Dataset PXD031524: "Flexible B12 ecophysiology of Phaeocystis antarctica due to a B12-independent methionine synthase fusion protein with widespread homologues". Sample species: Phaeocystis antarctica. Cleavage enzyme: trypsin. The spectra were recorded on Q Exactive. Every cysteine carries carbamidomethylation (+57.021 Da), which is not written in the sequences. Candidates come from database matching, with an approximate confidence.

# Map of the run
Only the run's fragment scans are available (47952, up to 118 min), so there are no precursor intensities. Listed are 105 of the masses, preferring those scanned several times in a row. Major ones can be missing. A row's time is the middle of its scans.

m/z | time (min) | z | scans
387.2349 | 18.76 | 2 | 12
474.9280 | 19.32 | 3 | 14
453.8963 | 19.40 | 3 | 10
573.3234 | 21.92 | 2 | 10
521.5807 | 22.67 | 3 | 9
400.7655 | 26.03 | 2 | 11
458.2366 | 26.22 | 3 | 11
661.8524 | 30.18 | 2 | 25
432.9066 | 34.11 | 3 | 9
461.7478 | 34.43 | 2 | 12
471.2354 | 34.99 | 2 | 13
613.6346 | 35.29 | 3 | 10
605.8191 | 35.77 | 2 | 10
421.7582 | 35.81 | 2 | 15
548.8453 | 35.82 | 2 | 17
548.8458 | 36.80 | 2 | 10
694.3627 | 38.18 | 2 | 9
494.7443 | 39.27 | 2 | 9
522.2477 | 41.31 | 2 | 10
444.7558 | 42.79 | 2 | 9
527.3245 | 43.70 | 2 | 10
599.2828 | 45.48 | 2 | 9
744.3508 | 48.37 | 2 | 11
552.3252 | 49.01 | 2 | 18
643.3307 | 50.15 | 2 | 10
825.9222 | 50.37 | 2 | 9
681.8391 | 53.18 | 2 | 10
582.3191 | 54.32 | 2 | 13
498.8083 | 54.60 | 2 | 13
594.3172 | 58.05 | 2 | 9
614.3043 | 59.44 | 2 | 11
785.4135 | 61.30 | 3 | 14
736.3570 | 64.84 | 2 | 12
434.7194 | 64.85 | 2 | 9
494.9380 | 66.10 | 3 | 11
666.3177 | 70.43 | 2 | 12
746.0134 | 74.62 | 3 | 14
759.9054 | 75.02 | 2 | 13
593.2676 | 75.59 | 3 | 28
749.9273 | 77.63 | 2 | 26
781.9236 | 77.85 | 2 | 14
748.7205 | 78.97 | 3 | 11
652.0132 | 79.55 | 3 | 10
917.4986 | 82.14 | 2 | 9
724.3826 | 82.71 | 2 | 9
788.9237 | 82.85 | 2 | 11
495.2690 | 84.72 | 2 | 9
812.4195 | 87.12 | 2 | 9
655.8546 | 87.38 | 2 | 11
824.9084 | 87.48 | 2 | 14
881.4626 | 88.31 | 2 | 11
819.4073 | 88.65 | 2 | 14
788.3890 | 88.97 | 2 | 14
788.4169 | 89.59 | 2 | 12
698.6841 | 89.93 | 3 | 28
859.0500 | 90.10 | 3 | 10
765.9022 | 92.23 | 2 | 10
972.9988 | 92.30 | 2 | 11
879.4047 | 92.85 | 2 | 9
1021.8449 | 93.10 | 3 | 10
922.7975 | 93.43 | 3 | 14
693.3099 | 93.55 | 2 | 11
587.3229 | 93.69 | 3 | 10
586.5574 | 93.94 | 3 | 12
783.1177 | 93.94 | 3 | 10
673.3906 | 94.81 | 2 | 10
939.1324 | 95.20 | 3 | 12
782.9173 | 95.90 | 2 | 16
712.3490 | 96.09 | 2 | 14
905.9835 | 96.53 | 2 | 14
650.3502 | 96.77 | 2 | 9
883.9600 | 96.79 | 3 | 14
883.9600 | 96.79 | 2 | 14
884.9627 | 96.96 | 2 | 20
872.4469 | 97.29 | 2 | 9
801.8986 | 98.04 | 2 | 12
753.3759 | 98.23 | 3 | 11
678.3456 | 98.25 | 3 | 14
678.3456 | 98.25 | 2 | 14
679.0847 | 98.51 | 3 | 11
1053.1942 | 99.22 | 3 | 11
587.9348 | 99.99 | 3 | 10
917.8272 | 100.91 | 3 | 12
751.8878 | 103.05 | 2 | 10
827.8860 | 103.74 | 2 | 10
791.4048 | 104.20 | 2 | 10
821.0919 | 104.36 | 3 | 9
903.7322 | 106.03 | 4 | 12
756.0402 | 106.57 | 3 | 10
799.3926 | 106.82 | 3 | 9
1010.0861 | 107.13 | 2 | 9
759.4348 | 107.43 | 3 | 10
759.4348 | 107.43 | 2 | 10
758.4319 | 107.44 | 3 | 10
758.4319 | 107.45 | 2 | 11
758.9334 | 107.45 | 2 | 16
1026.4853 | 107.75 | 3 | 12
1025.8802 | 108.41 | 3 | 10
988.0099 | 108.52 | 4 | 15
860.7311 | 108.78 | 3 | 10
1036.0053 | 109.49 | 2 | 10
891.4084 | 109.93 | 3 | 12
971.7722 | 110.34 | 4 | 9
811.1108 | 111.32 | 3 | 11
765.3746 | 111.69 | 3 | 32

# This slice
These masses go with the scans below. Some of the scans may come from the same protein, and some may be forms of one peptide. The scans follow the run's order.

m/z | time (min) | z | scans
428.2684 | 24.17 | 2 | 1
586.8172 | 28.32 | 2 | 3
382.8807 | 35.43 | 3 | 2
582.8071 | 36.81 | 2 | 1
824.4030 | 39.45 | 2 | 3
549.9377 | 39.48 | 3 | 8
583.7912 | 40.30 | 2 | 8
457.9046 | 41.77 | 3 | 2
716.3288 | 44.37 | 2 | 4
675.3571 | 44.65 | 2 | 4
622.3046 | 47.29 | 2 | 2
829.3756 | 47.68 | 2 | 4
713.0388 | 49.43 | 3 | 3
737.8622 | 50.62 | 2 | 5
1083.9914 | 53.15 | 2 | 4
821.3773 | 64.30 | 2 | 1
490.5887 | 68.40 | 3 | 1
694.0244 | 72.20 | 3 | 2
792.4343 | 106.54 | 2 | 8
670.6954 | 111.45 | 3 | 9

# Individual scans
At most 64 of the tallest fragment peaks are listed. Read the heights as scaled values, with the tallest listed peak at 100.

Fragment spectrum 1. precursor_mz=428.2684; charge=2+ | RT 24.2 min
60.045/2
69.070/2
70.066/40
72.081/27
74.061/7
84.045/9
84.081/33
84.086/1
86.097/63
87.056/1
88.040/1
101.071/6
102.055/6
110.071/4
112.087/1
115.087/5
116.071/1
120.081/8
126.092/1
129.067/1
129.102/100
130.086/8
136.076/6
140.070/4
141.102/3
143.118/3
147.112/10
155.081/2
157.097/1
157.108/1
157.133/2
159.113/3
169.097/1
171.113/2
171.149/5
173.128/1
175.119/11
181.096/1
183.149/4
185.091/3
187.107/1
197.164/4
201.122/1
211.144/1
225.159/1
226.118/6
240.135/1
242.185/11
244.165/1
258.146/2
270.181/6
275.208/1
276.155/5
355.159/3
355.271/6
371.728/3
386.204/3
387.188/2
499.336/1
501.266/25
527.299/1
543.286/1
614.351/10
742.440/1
Proposed peptide: LKLEAGPK
Estimated confidence: 0.65
Source protein: Myosin motor domain-containing protein (PANT1444_LOCUS18268, A0A7S0HYP5), if the peptide is right
Fragment annotation:
P immonium: 70.066
E-H2O immonium: 84.045
K-NH3 immonium: 84.081
L/I immonium: 86.097
E immonium: 102.055
y1-H2O: 129.102
y1-NH3: 130.086
y1: 147.112
b2-NH3: 225.159
AGP internal: 226.118
b2: 242.185
y2: 244.165
EAGP internal: 355.159
b3: 355.271
y7²⁺: 371.728
y5: 501.266
y6: 614.351
y7: 742.440

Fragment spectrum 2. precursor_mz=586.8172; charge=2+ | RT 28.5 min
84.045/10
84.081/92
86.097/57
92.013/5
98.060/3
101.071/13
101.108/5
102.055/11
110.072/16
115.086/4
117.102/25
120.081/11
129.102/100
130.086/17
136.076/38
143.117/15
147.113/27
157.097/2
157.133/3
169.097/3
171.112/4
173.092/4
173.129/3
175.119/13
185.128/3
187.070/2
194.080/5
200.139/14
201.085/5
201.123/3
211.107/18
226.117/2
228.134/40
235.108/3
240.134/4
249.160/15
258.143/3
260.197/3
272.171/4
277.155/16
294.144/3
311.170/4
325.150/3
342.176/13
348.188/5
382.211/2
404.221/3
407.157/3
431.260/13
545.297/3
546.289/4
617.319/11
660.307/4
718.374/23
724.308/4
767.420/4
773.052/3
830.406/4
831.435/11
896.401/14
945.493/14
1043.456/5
Proposed peptide: VQNITADGNLK
Estimated confidence: 0.99
Source protein: Band 7 domain-containing protein (PANT1444_LOCUS6612, A0A7S0EDM3)
Fragment annotation:
Q-NH3 immonium: 84.045
K-NH3 immonium: 84.081
L/I immonium: 86.097
Q immonium: 101.071
K immonium: 101.108
y1-H2O: 129.102
y1-NH3: 130.086
y1: 147.113
a2: 200.139
b2-NH3: 211.107
b2: 228.134
y2: 260.197
b3-NH3: 325.150
b3: 342.176
y4: 431.260
y5: 546.289
y6: 617.319
y7: 718.374
b9-NH3: 896.401
y9: 945.493

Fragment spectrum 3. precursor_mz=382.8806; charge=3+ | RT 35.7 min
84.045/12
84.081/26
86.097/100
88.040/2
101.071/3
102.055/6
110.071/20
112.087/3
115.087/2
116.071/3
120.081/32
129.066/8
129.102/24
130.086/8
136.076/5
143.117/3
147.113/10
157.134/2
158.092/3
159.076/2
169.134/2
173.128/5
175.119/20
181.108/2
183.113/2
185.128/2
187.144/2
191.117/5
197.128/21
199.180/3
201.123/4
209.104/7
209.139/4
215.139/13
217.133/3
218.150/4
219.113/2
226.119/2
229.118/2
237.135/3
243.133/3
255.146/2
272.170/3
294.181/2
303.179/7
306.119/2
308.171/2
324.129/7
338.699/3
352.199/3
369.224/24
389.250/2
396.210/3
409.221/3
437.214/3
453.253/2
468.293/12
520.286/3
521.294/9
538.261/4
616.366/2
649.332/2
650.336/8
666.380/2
Proposed peptide: EILDAHVPPR
Estimated confidence: 0.99
Source protein: Photosystem I P700 chlorophyll a apoprotein A2 (psaB, G9FI91)
Fragment annotation:
E-H2O immonium: 84.045
L/I immonium: 86.097
D immonium: 88.040
a1: 102.055
H immonium: 110.071
R-NH3 immonium: 112.087
y1-NH3: 158.092
VP-CO internal: 169.134
y1: 175.119
AH-CO internal: 181.108
VP internal: 197.128
LD-CO internal: 201.123
AH internal: 209.104
HV-CO internal: 209.139
a2: 215.139
LD internal: 229.118
HV internal: 237.135
b2: 243.133
y2-NH3: 255.146
y2: 272.170
VPP internal: 294.181
y5²⁺: 303.179
AHV internal: 308.171
DAH internal: 324.129
y6²⁺: 338.699
y3-NH3: 352.199
y3: 369.224
y7²⁺: 396.210
LDAH internal: 437.214
y4: 468.293

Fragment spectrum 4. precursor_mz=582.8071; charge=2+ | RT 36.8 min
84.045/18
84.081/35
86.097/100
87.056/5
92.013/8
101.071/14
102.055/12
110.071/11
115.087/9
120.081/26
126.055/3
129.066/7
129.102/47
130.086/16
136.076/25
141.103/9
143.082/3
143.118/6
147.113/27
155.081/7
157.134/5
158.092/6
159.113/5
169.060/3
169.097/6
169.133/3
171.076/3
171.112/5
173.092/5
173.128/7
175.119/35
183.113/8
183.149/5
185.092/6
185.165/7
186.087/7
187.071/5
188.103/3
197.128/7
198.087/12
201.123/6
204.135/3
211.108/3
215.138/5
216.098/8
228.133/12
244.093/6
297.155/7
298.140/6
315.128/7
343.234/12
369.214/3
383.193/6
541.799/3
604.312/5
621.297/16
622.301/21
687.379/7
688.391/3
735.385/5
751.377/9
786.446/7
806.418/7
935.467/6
Proposed peptide: QSVVFNM(ox)PVK
Estimated confidence: 0.99
Source protein: Band 7 domain-containing protein (PANT1444_LOCUS6612, A0A7S0EDM3)
Fragment annotation:
Q-NH3 immonium: 84.045
K-NH3 immonium: 84.081
N immonium: 87.056
a1: 101.071
F immonium: 120.081
y1-H2O: 129.102
y1-NH3: 130.086
y1: 147.113
a2: 188.103
b2-H2O: 198.087
b2: 216.098
b3-H2O: 297.155
b3-NH3: 298.140
y3: 343.234
y5: 604.312
y6-CH4SO: 687.379
y6: 751.377
y7-CH4SO: 786.446

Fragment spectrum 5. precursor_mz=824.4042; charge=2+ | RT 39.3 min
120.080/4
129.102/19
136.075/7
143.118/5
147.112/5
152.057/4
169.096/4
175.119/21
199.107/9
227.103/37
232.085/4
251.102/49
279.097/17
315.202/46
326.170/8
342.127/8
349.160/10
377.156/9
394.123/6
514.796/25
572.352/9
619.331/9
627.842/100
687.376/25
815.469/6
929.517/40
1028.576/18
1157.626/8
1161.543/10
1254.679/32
Proposed peptide: DYDPEVNKDNVLAR
Estimated confidence: 0.99
Source protein: Photosystem I P700 chlorophyll a apoprotein A2 (psaB, G9FI91)
Fragment annotation:
Y immonium: 136.075
y1: 175.119
PE-CO internal: 199.107
PE internal: 227.103
a2: 251.102
b2: 279.097
PEV internal: 326.170
DPE internal: 342.127
b3: 394.123
y9²⁺: 514.796
y5: 572.352
y11-NH3²⁺: 619.331
y11²⁺: 627.842
y6: 687.376
y7: 815.469
y8: 929.517
y9: 1028.576
y10: 1157.626
y11: 1254.679

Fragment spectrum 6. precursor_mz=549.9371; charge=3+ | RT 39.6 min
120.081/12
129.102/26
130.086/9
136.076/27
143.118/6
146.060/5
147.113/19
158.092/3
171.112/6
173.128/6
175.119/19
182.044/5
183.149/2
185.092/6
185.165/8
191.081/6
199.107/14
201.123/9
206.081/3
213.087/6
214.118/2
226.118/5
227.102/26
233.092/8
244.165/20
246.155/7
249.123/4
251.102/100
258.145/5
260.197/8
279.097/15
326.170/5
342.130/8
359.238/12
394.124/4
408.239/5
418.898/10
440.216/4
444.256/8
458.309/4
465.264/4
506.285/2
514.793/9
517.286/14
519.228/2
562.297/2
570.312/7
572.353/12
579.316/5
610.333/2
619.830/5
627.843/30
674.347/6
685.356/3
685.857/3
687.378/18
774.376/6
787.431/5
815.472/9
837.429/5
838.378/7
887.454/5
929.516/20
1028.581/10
The same neutral mass as scan 5, in a different charge state and at about the same time. Shared peaks include scan 5's y1, y5, y6, y7, y8, y9, y9²⁺ and y11²⁺.
Proposed peptide: DYDPEVNKDNVLAR
Estimated confidence: 0.99
Source protein: Photosystem I P700 chlorophyll a apoprotein A2 (psaB, G9FI91)
Fragment annotation:
Y immonium: 136.076
y1-NH3: 158.092
y1: 175.119
DP-CO internal: 185.092
PE-CO internal: 199.107
DP internal: 213.087
VN internal: 214.118
PE internal: 227.102
y2: 246.155
a2: 251.102
b2: 279.097
PEV internal: 326.170
DPE internal: 342.130
y3: 359.238
b3: 394.124
y7²⁺: 408.239
y11³⁺: 418.898
PEVN internal: 440.216
y4: 458.309
y8²⁺: 465.264
y9-NH3²⁺: 506.285
y9²⁺: 514.793
y10-H2O²⁺: 570.312
y5: 572.353
y10²⁺: 579.316
y11²⁺: 627.843
y12²⁺: 685.356
y12²⁺ 13C: 685.857
y6: 687.378
y7: 815.472
y8: 929.516
y9: 1028.581

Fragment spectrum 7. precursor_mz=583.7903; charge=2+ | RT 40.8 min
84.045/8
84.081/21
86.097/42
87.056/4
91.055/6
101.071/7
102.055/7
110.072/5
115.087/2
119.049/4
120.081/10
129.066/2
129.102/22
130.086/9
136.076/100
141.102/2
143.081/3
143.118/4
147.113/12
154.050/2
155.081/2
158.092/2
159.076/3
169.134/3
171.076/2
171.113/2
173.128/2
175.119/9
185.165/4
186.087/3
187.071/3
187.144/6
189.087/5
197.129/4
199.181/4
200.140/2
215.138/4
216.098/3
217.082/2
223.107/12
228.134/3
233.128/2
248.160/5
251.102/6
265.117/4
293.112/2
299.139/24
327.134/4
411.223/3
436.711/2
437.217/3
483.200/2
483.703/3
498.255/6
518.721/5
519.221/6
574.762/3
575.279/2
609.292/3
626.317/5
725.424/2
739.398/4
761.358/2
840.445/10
Proposed peptide: YYTIQSYTK
Estimated confidence: 0.99
Source protein: Uncharacterized protein (PANT1444_LOCUS21128, A0A7S0I5H1)
Fragment annotation:
Q-NH3 immonium: 84.045
K-NH3 immonium: 84.081
L/I immonium: 86.097
Q immonium: 101.071
y1-H2O: 129.102
y1-NH3: 130.086
Y immonium: 136.076
y1: 147.113
TI-CO internal: 187.144
TI-H2O internal: 197.129
TI internal: 215.138
QS internal: 216.098
SY-CO internal: 223.107
y2: 248.160
SY internal: 251.102
YT internal: 265.117
a2: 299.139
b2: 327.134
y3: 411.223
y4: 498.255
parent-NH3²⁺: 575.279
y5-NH3: 609.292
y5: 626.317
y6: 739.398
y7: 840.445

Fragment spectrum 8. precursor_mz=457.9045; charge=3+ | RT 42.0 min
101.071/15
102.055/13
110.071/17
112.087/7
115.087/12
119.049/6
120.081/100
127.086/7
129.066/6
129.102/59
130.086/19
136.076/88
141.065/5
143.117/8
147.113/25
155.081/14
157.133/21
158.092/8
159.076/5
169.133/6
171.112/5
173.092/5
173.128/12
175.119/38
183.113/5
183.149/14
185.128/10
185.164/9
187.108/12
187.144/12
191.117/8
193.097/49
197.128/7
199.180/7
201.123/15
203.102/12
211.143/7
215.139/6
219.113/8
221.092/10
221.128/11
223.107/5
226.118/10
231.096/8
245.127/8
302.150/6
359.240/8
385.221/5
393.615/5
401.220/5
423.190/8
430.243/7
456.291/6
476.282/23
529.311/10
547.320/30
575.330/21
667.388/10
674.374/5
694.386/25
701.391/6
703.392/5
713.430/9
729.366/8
Proposed peptide: KGPFVASYVM(ox)EK
Estimated confidence: 0.90
Source protein: Small ribosomal subunit protein uS19c (rps19, G9FI67)
Fragment annotation:
E immonium: 102.055
F immonium: 120.081
y1-H2O: 129.102
y1-NH3: 130.086
Y immonium: 136.076
y1: 147.113
GPF internal: 302.150
GPFV internal: 401.220
y3: 423.190
b4: 430.243
b5: 529.311

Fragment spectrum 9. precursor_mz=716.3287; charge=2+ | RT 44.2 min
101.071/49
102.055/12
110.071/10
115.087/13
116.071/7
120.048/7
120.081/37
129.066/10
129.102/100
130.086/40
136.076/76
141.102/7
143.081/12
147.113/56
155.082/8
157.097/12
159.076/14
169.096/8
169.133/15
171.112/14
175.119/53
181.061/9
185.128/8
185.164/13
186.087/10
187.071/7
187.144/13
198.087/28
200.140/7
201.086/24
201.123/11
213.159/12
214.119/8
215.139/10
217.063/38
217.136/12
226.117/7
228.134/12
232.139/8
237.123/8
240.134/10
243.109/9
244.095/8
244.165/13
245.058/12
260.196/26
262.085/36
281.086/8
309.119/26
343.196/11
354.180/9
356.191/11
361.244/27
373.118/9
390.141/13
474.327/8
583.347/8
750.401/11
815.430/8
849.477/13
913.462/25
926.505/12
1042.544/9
Proposed peptide: M(ox)NQEYEM(ox)LTLK
Estimated confidence: 0.99
Source protein: Band 7 domain-containing protein (PANT1444_LOCUS6612, A0A7S0EDM3)
Fragment annotation:
Q immonium: 101.071
E immonium: 102.055
a1: 120.048
y1-H2O: 129.102
y1-NH3: 130.086
Y immonium: 136.076
y1: 147.113
b2-CH4SO: 198.087
b2-NH3: 245.058
y2: 260.196
b2: 262.085
y3: 361.244
b3-NH3: 373.118
b3: 390.141
y4: 474.327
y6: 750.401
y7: 913.462

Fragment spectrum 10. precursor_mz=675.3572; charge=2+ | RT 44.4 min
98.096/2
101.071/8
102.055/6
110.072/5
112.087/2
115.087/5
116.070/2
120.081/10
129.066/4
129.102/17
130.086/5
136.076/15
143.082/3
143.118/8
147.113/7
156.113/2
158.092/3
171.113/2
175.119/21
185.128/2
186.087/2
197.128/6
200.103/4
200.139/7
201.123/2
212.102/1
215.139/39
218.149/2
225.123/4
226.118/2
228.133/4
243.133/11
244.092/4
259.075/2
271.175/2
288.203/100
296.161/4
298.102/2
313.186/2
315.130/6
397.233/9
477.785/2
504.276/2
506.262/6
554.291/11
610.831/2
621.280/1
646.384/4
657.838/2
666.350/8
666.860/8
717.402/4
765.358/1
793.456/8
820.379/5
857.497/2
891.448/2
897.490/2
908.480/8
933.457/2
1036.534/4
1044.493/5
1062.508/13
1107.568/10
Proposed peptide: unidentified

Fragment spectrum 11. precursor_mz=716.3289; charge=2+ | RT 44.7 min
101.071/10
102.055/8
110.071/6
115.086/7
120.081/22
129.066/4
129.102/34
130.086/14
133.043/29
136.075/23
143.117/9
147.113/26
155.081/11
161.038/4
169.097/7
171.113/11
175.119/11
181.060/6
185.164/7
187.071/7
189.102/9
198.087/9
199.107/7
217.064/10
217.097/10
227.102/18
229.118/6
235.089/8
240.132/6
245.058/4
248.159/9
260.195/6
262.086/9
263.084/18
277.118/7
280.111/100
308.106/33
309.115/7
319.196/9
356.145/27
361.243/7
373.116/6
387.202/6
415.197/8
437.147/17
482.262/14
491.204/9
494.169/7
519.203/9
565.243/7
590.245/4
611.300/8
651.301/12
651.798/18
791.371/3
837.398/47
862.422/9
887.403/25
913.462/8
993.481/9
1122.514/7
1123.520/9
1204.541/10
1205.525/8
Same precursor as scan 9 and at about the same time. Recurring here: scan 9's b2, y1, y2, y3 and y7.
Proposed peptide: M(ox)NQEYEM(ox)LTLK
Estimated confidence: 0.90
Source protein: Band 7 domain-containing protein (PANT1444_LOCUS6612, A0A7S0EDM3)
Fragment annotation:
Q immonium: 101.071
E immonium: 102.055
y1-H2O: 129.102
y1-NH3: 130.086
Y immonium: 136.075
y1: 147.113
b2-CH4SO: 198.087
b2-NH3: 245.058
y2: 260.195
b2: 262.086
y3: 361.243
b3-NH3: 373.116
y7: 913.462

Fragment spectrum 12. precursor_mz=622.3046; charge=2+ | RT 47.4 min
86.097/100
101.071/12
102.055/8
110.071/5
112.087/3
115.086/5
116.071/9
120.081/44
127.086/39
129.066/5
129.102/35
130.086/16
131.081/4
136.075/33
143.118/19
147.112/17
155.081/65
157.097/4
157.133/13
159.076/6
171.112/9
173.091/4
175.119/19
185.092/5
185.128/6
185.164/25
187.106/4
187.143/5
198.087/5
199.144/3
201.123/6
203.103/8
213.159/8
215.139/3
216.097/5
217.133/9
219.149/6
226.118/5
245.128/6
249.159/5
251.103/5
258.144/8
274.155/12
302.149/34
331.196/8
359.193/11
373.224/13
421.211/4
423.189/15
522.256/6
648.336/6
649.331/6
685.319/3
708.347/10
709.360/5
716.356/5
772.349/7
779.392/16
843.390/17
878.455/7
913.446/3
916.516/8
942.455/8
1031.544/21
Relative to scan 8, the neutral mass is about 128.10 Da lighter. The peaks in common include that scan's y1 and y3. Shifted by that mass: that scan's b4 to 302.149 (b3 here).
Proposed peptide: GPFVASYVM(ox)EK
Estimated confidence: 0.99
Source protein: Small ribosomal subunit protein uS19c (rps19, G9FI67)
Fragment annotation:
E immonium: 102.055
F immonium: 120.081
a2: 127.086
y1-H2O: 129.102
y1-NH3: 130.086
Y immonium: 136.075
y1: 147.112
b2: 155.081
y2-H2O: 258.144
a3: 274.155
b3: 302.149
y3-CH4SO: 359.193
y3: 423.189
y4: 522.256
y5: 685.319
y6: 772.349
y7-CH4SO: 779.392
y7: 843.390
y8-CH4SO: 878.455
y8: 942.455

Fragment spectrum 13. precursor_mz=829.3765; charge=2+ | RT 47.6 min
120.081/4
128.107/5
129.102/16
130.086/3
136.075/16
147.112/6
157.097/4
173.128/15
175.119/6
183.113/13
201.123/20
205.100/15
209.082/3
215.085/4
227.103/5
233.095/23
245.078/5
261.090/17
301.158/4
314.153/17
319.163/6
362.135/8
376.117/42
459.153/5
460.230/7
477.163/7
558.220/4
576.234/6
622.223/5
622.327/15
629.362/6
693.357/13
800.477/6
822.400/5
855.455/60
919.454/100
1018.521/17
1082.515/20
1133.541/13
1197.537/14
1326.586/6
Proposed peptide: VTMEDYPEAGM(ox)SALK
Estimated confidence: 0.99
Source protein: Uncharacterized protein (PANT1444_LOCUS21128, A0A7S0I5H1)
Fragment annotation:
y1-H2O: 129.102
y1-NH3: 130.086
Y immonium: 136.075
y1: 147.112
a2: 173.128
b2-H2O: 183.113
b2: 201.123
TM-CO internal: 205.100
TM-H2O internal: 215.085
PE internal: 227.103
TM internal: 233.095
ED internal: 245.078
ME internal: 261.090
b3-H2O: 314.153
TME internal: 362.135
MED internal: 376.117
y9²⁺: 460.230
TMED internal: 477.163
b5-H2O: 558.220
b5: 576.234
y6: 622.327
y7-CH4SO: 629.362
y7: 693.357
y8: 822.400
y9-CH4SO: 855.455
y9: 919.454
y10-CH4SO: 1018.521
y10: 1082.515
y11-CH4SO: 1133.541
y11: 1197.537
y12: 1326.586

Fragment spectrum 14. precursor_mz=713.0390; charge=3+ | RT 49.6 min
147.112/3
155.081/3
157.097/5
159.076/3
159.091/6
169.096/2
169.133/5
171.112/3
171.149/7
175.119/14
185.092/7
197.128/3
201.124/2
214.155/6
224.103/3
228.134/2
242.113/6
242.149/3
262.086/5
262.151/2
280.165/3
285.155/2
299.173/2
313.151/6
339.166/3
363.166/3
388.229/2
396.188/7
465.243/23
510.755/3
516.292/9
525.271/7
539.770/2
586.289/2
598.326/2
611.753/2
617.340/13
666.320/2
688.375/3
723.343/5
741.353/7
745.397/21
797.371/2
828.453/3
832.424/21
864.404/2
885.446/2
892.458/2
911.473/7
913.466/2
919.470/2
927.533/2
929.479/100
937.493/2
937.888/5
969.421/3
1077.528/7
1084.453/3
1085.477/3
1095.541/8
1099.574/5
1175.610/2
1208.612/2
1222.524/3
Proposed peptide: QLGGGPSSGPVTGLPSGATGAAAAR
Estimated confidence: 0.99
Source protein: SAM domain-containing protein (PANT1444_LOCUS18438, A0A7S0NCY1)
Fragment annotation:
GP internal: 155.081
PS-CO internal: 157.097
TG internal: 159.076
PV-CO internal: 169.133
LG internal: 171.112
y1: 175.119
PS internal: 185.092
PV internal: 197.128
VT internal: 201.124
a2: 214.155
GPS-H2O internal: 224.103
LGG internal: 228.134
GPS internal: 242.113
b2: 242.149
LGGG internal: 285.155
b3: 299.173
PSGA internal: 313.151
b4-NH3: 339.166
y4: 388.229
b5-NH3: 396.188
y11²⁺: 465.243
y6: 516.292
y7: 617.340
b8-H2O: 666.320
y8: 688.375
b9-H2O: 723.343
b9: 741.353
y9: 745.397
y10: 832.424
y11-H2O: 911.473
b11-H2O: 919.470
y11: 929.479
b13-H2O: 1077.528
b13: 1095.541
y13: 1099.574
b14: 1208.612

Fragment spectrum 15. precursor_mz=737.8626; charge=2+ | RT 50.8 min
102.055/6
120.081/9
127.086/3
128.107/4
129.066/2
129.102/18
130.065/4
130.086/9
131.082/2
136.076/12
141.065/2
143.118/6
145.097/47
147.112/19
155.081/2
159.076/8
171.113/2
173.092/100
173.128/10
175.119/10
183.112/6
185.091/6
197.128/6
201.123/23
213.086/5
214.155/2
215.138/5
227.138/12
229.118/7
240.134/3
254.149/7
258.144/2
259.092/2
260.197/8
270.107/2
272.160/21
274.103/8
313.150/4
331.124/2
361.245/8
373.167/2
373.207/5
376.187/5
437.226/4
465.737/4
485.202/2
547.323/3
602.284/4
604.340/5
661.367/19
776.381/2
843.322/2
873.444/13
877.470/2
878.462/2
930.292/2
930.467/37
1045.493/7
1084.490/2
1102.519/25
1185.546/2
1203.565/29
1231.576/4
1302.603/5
Proposed peptide: TAVTGDGPDGGWTIK
Estimated confidence: 0.99
Source protein: Uncharacterized protein (PANT1444_LOCUS21128, A0A7S0I5H1)
Fragment annotation:
y1-H2O: 129.102
y1-NH3: 130.086
TG-CO internal: 131.082
TG-H2O internal: 141.065
AV-CO internal: 143.118
a2: 145.097
y1: 147.112
b2-H2O: 155.081
TG internal: 159.076
AV internal: 171.113
b2: 173.092
VT-CO internal: 173.128
VT-H2O internal: 183.112
PD-CO internal: 185.091
TI-H2O internal: 197.128
VT internal: 201.123
PD internal: 213.086
TI internal: 215.138
VTG-H2O internal: 240.134
b3-H2O: 254.149
VTG internal: 258.144
y2: 260.197
DGP internal: 270.107
b3: 272.160
TGD internal: 274.103
TGDG internal: 331.124
y3: 361.245
b4: 373.207
y8²⁺: 437.226
y9²⁺: 465.737
y4: 547.323
y5: 604.340
y6: 661.367
y8: 873.444
y9: 930.467
y10: 1045.493
y11: 1102.519
y12-H2O: 1185.546
y12: 1203.565

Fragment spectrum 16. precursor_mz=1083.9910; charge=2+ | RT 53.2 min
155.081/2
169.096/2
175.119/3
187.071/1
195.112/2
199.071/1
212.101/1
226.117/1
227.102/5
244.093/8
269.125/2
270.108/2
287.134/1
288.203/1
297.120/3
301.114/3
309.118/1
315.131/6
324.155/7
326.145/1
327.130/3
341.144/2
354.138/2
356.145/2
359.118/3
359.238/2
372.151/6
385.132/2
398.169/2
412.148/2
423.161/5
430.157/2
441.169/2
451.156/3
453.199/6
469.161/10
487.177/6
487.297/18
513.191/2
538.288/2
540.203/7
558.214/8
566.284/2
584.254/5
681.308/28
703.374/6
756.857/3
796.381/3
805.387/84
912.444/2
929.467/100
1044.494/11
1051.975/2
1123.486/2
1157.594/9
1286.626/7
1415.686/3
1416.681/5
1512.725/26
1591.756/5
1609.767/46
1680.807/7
Proposed peptide: GAGDADAPPEELDPETDQALR
Estimated confidence: 0.99
Source protein: Band 7 domain-containing protein (PANT1444_LOCUS6612, A0A7S0EDM3)
Fragment annotation:
AP internal: 169.096
y1: 175.119
DA internal: 187.071
PP internal: 195.112
PE internal: 227.102
DQ internal: 244.093
y2: 288.203
b4: 301.114
DQA internal: 315.131
PPE internal: 324.155
b5-H2O: 354.138
PEE internal: 356.145
GDAD internal: 359.118
y3: 359.238
b5: 372.151
PPEE internal: 453.199
b6-H2O: 469.161
b6: 487.177
y4: 487.297
b7-H2O: 540.203
b7: 558.214
PPEEL internal: 566.284
PEELD internal: 584.254
PPEELD internal: 681.308
y6: 703.374
y13²⁺: 756.857
y14-H2O²⁺: 796.381
y14²⁺: 805.387
y8-NH3: 912.444
y8: 929.467
y9: 1044.494
b12: 1123.486
y11: 1286.626
y13: 1512.725
y14-H2O: 1591.756
y14: 1609.767
y15: 1680.807

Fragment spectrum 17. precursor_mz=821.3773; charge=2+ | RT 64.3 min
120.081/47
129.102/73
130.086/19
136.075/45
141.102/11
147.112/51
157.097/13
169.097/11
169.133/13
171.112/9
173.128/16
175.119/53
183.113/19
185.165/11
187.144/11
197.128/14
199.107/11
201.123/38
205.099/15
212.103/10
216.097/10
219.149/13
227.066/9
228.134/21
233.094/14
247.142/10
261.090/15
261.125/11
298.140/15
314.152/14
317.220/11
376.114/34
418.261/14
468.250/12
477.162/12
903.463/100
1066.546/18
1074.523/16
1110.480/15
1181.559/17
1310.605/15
Relative to scan 13, the neutral mass is about 16.00 Da lighter. The peaks in common include that scan's b2 and y1. Moved by the same mass: that scan's y9 to 903.463, y11 to 1181.559, y12 to 1310.605.
Proposed peptide: VTMEDYPEAGMSALK
Estimated confidence: 0.90
Source protein: Uncharacterized protein (PANT1444_LOCUS21128, A0A7S0I5H1)
Fragment annotation:
y1-H2O: 129.102
y1-NH3: 130.086
Y immonium: 136.075
y1: 147.112
a2: 173.128
b2-H2O: 183.113
b2: 201.123
PEA internal: 298.140
b3-H2O: 314.152
y4: 418.261
TMED internal: 477.162
y9: 903.463
y11: 1181.559
y12: 1310.605

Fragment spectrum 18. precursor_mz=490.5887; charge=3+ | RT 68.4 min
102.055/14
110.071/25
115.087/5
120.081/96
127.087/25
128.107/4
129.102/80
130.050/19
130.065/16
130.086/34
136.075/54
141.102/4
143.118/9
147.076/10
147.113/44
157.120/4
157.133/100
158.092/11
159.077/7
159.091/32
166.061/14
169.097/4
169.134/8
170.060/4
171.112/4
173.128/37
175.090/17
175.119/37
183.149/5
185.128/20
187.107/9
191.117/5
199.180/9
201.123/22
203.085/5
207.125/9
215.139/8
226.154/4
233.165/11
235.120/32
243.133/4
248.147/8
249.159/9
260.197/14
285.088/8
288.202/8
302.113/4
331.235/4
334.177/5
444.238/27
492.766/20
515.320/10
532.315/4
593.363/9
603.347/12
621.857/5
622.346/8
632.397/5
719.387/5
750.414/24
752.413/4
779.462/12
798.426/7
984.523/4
Proposed peptide: AIWDPHFGQSAIK
Estimated confidence: 0.99
Source protein: Photosystem I P700 chlorophyll a apoprotein A2 (psaB, G9FI91)
Fragment annotation:
H immonium: 110.071
F immonium: 120.081
y1-H2O: 129.102
y1-NH3: 130.086
y1: 147.113
a2: 157.133
SA internal: 159.077
W immonium: 159.091
b2: 185.128
y4-NH3²⁺: 201.123
PH-CO internal: 207.125
PH internal: 235.120
y2: 260.197
WD internal: 302.113
y3: 331.235
y8²⁺: 444.238
y9²⁺: 492.766
y6: 603.347
y7: 750.414
y9: 984.523

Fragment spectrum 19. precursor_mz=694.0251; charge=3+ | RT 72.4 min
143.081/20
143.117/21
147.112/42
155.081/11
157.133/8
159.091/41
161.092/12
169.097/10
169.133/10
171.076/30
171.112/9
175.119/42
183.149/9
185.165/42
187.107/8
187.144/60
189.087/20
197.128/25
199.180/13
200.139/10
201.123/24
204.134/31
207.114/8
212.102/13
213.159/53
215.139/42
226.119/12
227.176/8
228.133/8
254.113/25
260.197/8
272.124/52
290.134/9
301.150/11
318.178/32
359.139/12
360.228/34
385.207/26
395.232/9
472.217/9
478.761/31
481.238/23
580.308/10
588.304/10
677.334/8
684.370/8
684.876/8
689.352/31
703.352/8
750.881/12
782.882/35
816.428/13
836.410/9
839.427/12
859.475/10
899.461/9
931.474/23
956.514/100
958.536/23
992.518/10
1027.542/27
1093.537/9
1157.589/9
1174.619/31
Proposed peptide: TSTILPNM(ox)IGHTFAVYNGK
Estimated confidence: 0.99
Source protein: Small ribosomal subunit protein uS19c (rps19, G9FI67)
Fragment annotation:
y1: 147.112
a2: 161.092
b2-H2O: 171.076
y2-NH3: 187.107
b2: 189.087
y2: 204.134
b3-H2O: 272.124
b3: 290.134
y3-NH3: 301.150
y3: 318.178
PNM(ox) internal: 359.139
b4-H2O: 385.207
y4: 481.238
y5: 580.308
y12²⁺: 677.334
b14²⁺: 750.881
y14²⁺: 782.882
y15²⁺: 839.427
y8: 899.461
y10: 1093.537

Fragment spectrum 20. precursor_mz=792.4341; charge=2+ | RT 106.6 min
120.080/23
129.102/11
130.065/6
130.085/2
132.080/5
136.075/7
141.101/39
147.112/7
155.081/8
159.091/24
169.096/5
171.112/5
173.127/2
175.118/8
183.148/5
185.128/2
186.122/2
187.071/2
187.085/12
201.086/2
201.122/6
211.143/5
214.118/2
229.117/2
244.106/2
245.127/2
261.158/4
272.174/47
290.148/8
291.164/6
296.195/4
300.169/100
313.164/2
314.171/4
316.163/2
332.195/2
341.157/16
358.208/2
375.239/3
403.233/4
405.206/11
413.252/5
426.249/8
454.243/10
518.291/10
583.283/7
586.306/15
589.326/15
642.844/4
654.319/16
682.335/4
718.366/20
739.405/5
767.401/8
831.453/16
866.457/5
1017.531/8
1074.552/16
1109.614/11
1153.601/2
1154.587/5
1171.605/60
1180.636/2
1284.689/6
Proposed peptide: IWLPGWIEAINSGK
Estimated confidence: 0.99
Source protein: Photosystem I P700 chlorophyll a apoprotein A2 (psaB, G9FI91)
Fragment annotation:
y1-H2O: 129.102
y1-NH3: 130.085
y1: 147.112
PG internal: 155.081
W immonium: 159.091
LP-CO internal: 183.148
AI internal: 185.128
y2-H2O: 186.122
EA internal: 201.086
LP internal: 211.143
GW internal: 244.106
a2: 272.174
y3: 291.164
b2: 300.169
IEA internal: 314.171
PGW internal: 341.157
y4: 405.206
b3: 413.252
WLPG internal: 454.243
y5: 518.291
PGWIE internal: 583.283
y11²⁺: 586.306
y6: 589.326
y12²⁺: 642.844
PGWIEA internal: 654.319
y7: 718.366
y8: 831.453
y9: 1017.531
y10: 1074.552
y11-H2O: 1153.601
y11-NH3: 1154.587
y11: 1171.605
y12: 1284.689

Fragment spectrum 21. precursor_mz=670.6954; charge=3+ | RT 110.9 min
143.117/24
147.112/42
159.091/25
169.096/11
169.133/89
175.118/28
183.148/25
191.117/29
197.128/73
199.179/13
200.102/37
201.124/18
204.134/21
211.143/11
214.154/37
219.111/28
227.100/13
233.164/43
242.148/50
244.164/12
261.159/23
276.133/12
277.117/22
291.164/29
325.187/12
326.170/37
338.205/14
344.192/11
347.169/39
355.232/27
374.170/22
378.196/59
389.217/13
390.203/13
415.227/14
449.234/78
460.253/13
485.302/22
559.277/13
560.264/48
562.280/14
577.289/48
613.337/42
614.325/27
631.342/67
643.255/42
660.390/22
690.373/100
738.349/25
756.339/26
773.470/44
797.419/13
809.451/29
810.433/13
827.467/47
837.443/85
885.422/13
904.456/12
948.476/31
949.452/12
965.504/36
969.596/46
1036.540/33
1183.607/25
Proposed peptide: QILFEPVFAQFIQASSGK
Estimated confidence: 0.99
Source protein: Photosystem I P700 chlorophyll a apoprotein A2 (psaB, G9FI91)
Fragment annotation:
y1: 147.112
PV-CO internal: 169.133
FA-CO internal: 191.117
PV internal: 197.128
AQ internal: 200.102
y2: 204.134
a2: 214.154
FA internal: 219.111
EP internal: 227.100
LF-CO internal: 233.164
b2: 242.148
LF internal: 261.159
QF internal: 276.133
FE internal: 277.117
y3: 291.164
EPV internal: 326.170
b3-NH3: 338.205
PVF internal: 344.192
FAQ internal: 347.169
b3: 355.232
FEP internal: 374.170
y4: 378.196
QFI internal: 389.217
LFE internal: 390.203
y5: 449.234
AQFI internal: 460.253
y6-H2O: 559.277
y6-NH3: 560.264
y6: 577.289
b5-H2O: 613.337
b5: 631.342
y7: 690.373
b7-H2O: 809.451
b7-NH3: 810.433
b7: 827.467
y8: 837.443
y9-NH3: 948.476
y9: 965.504
y10: 1036.540
y11: 1183.607

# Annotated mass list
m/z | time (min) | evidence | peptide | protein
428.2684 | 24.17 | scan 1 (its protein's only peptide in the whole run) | LKLEAGPK (uncertain) | Myosin motor domain-containing protein (A0A7S0HYP5), if the peptide is right (rests on one peptide)
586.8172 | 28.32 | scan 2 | VQNITADGNLK | Band 7 domain-containing protein (A0A7S0EDM3)
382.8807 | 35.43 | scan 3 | EILDAHVPPR | psaB
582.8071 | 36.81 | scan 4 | QSVVFNM(ox)PVK | Band 7 domain-containing protein (A0A7S0EDM3)
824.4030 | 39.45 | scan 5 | DYDPEVNKDNVLAR | psaB
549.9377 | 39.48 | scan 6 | DYDPEVNKDNVLAR | psaB
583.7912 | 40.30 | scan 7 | YYTIQSYTK | Uncharacterized protein (A0A7S0I5H1)
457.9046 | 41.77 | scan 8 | KGPFVASYVM(ox)EK | rps19
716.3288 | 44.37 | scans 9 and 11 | M(ox)NQEYEM(ox)LTLK | Band 7 domain-containing protein (A0A7S0EDM3)
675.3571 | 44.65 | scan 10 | unknown | -
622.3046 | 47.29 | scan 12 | GPFVASYVM(ox)EK | rps19
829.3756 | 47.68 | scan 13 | VTMEDYPEAGM(ox)SALK | Uncharacterized protein (A0A7S0I5H1)
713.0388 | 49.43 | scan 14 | QLGGGPSSGPVTGLPSGATGAAAAR | SAM domain-containing protein (A0A7S0NCY1)
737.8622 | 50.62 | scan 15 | TAVTGDGPDGGWTIK | Uncharacterized protein (A0A7S0I5H1)
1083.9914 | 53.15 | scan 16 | GAGDADAPPEELDPETDQALR | Band 7 domain-containing protein (A0A7S0EDM3)
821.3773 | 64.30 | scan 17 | VTMEDYPEAGMSALK | Uncharacterized protein (A0A7S0I5H1)
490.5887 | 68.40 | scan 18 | AIWDPHFGQSAIK | psaB
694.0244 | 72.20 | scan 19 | TSTILPNM(ox)IGHTFAVYNGK | rps19
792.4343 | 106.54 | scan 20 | IWLPGWIEAINSGK | psaB
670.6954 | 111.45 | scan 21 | QILFEPVFAQFIQASSGK | psaB

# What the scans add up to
- Scans 2, 4, 9, 11 and 16: 4 peptides of Band 7 domain-containing protein (PANT1444_LOCUS6612, A0A7S0EDM3). These scans cover residues 117-126, 212-232, 305-315 and 371-381 of its 503 residues.
- Scans 3, 5, 6, 18, 20 and 21: 5 peptides of Photosystem I P700 chlorophyll a apoprotein A2 (psaB, G9FI91). These scans cover residues 90-102, 303-312, 397-410, 452-469 and 492-505 of its 734 residues.
- Scans 7, 13, 15 and 17: 3 peptides of Uncharacterized protein (PANT1444_LOCUS21128, A0A7S0I5H1). These scans cover residues 46-60 and 83-106 of its 106 residues.
- Scans 8, 12 and 19: 3 peptides of Small ribosomal subunit protein uS19c (rps19, G9FI67). These scans cover residues 7-18 and 37-55 of its 92 residues.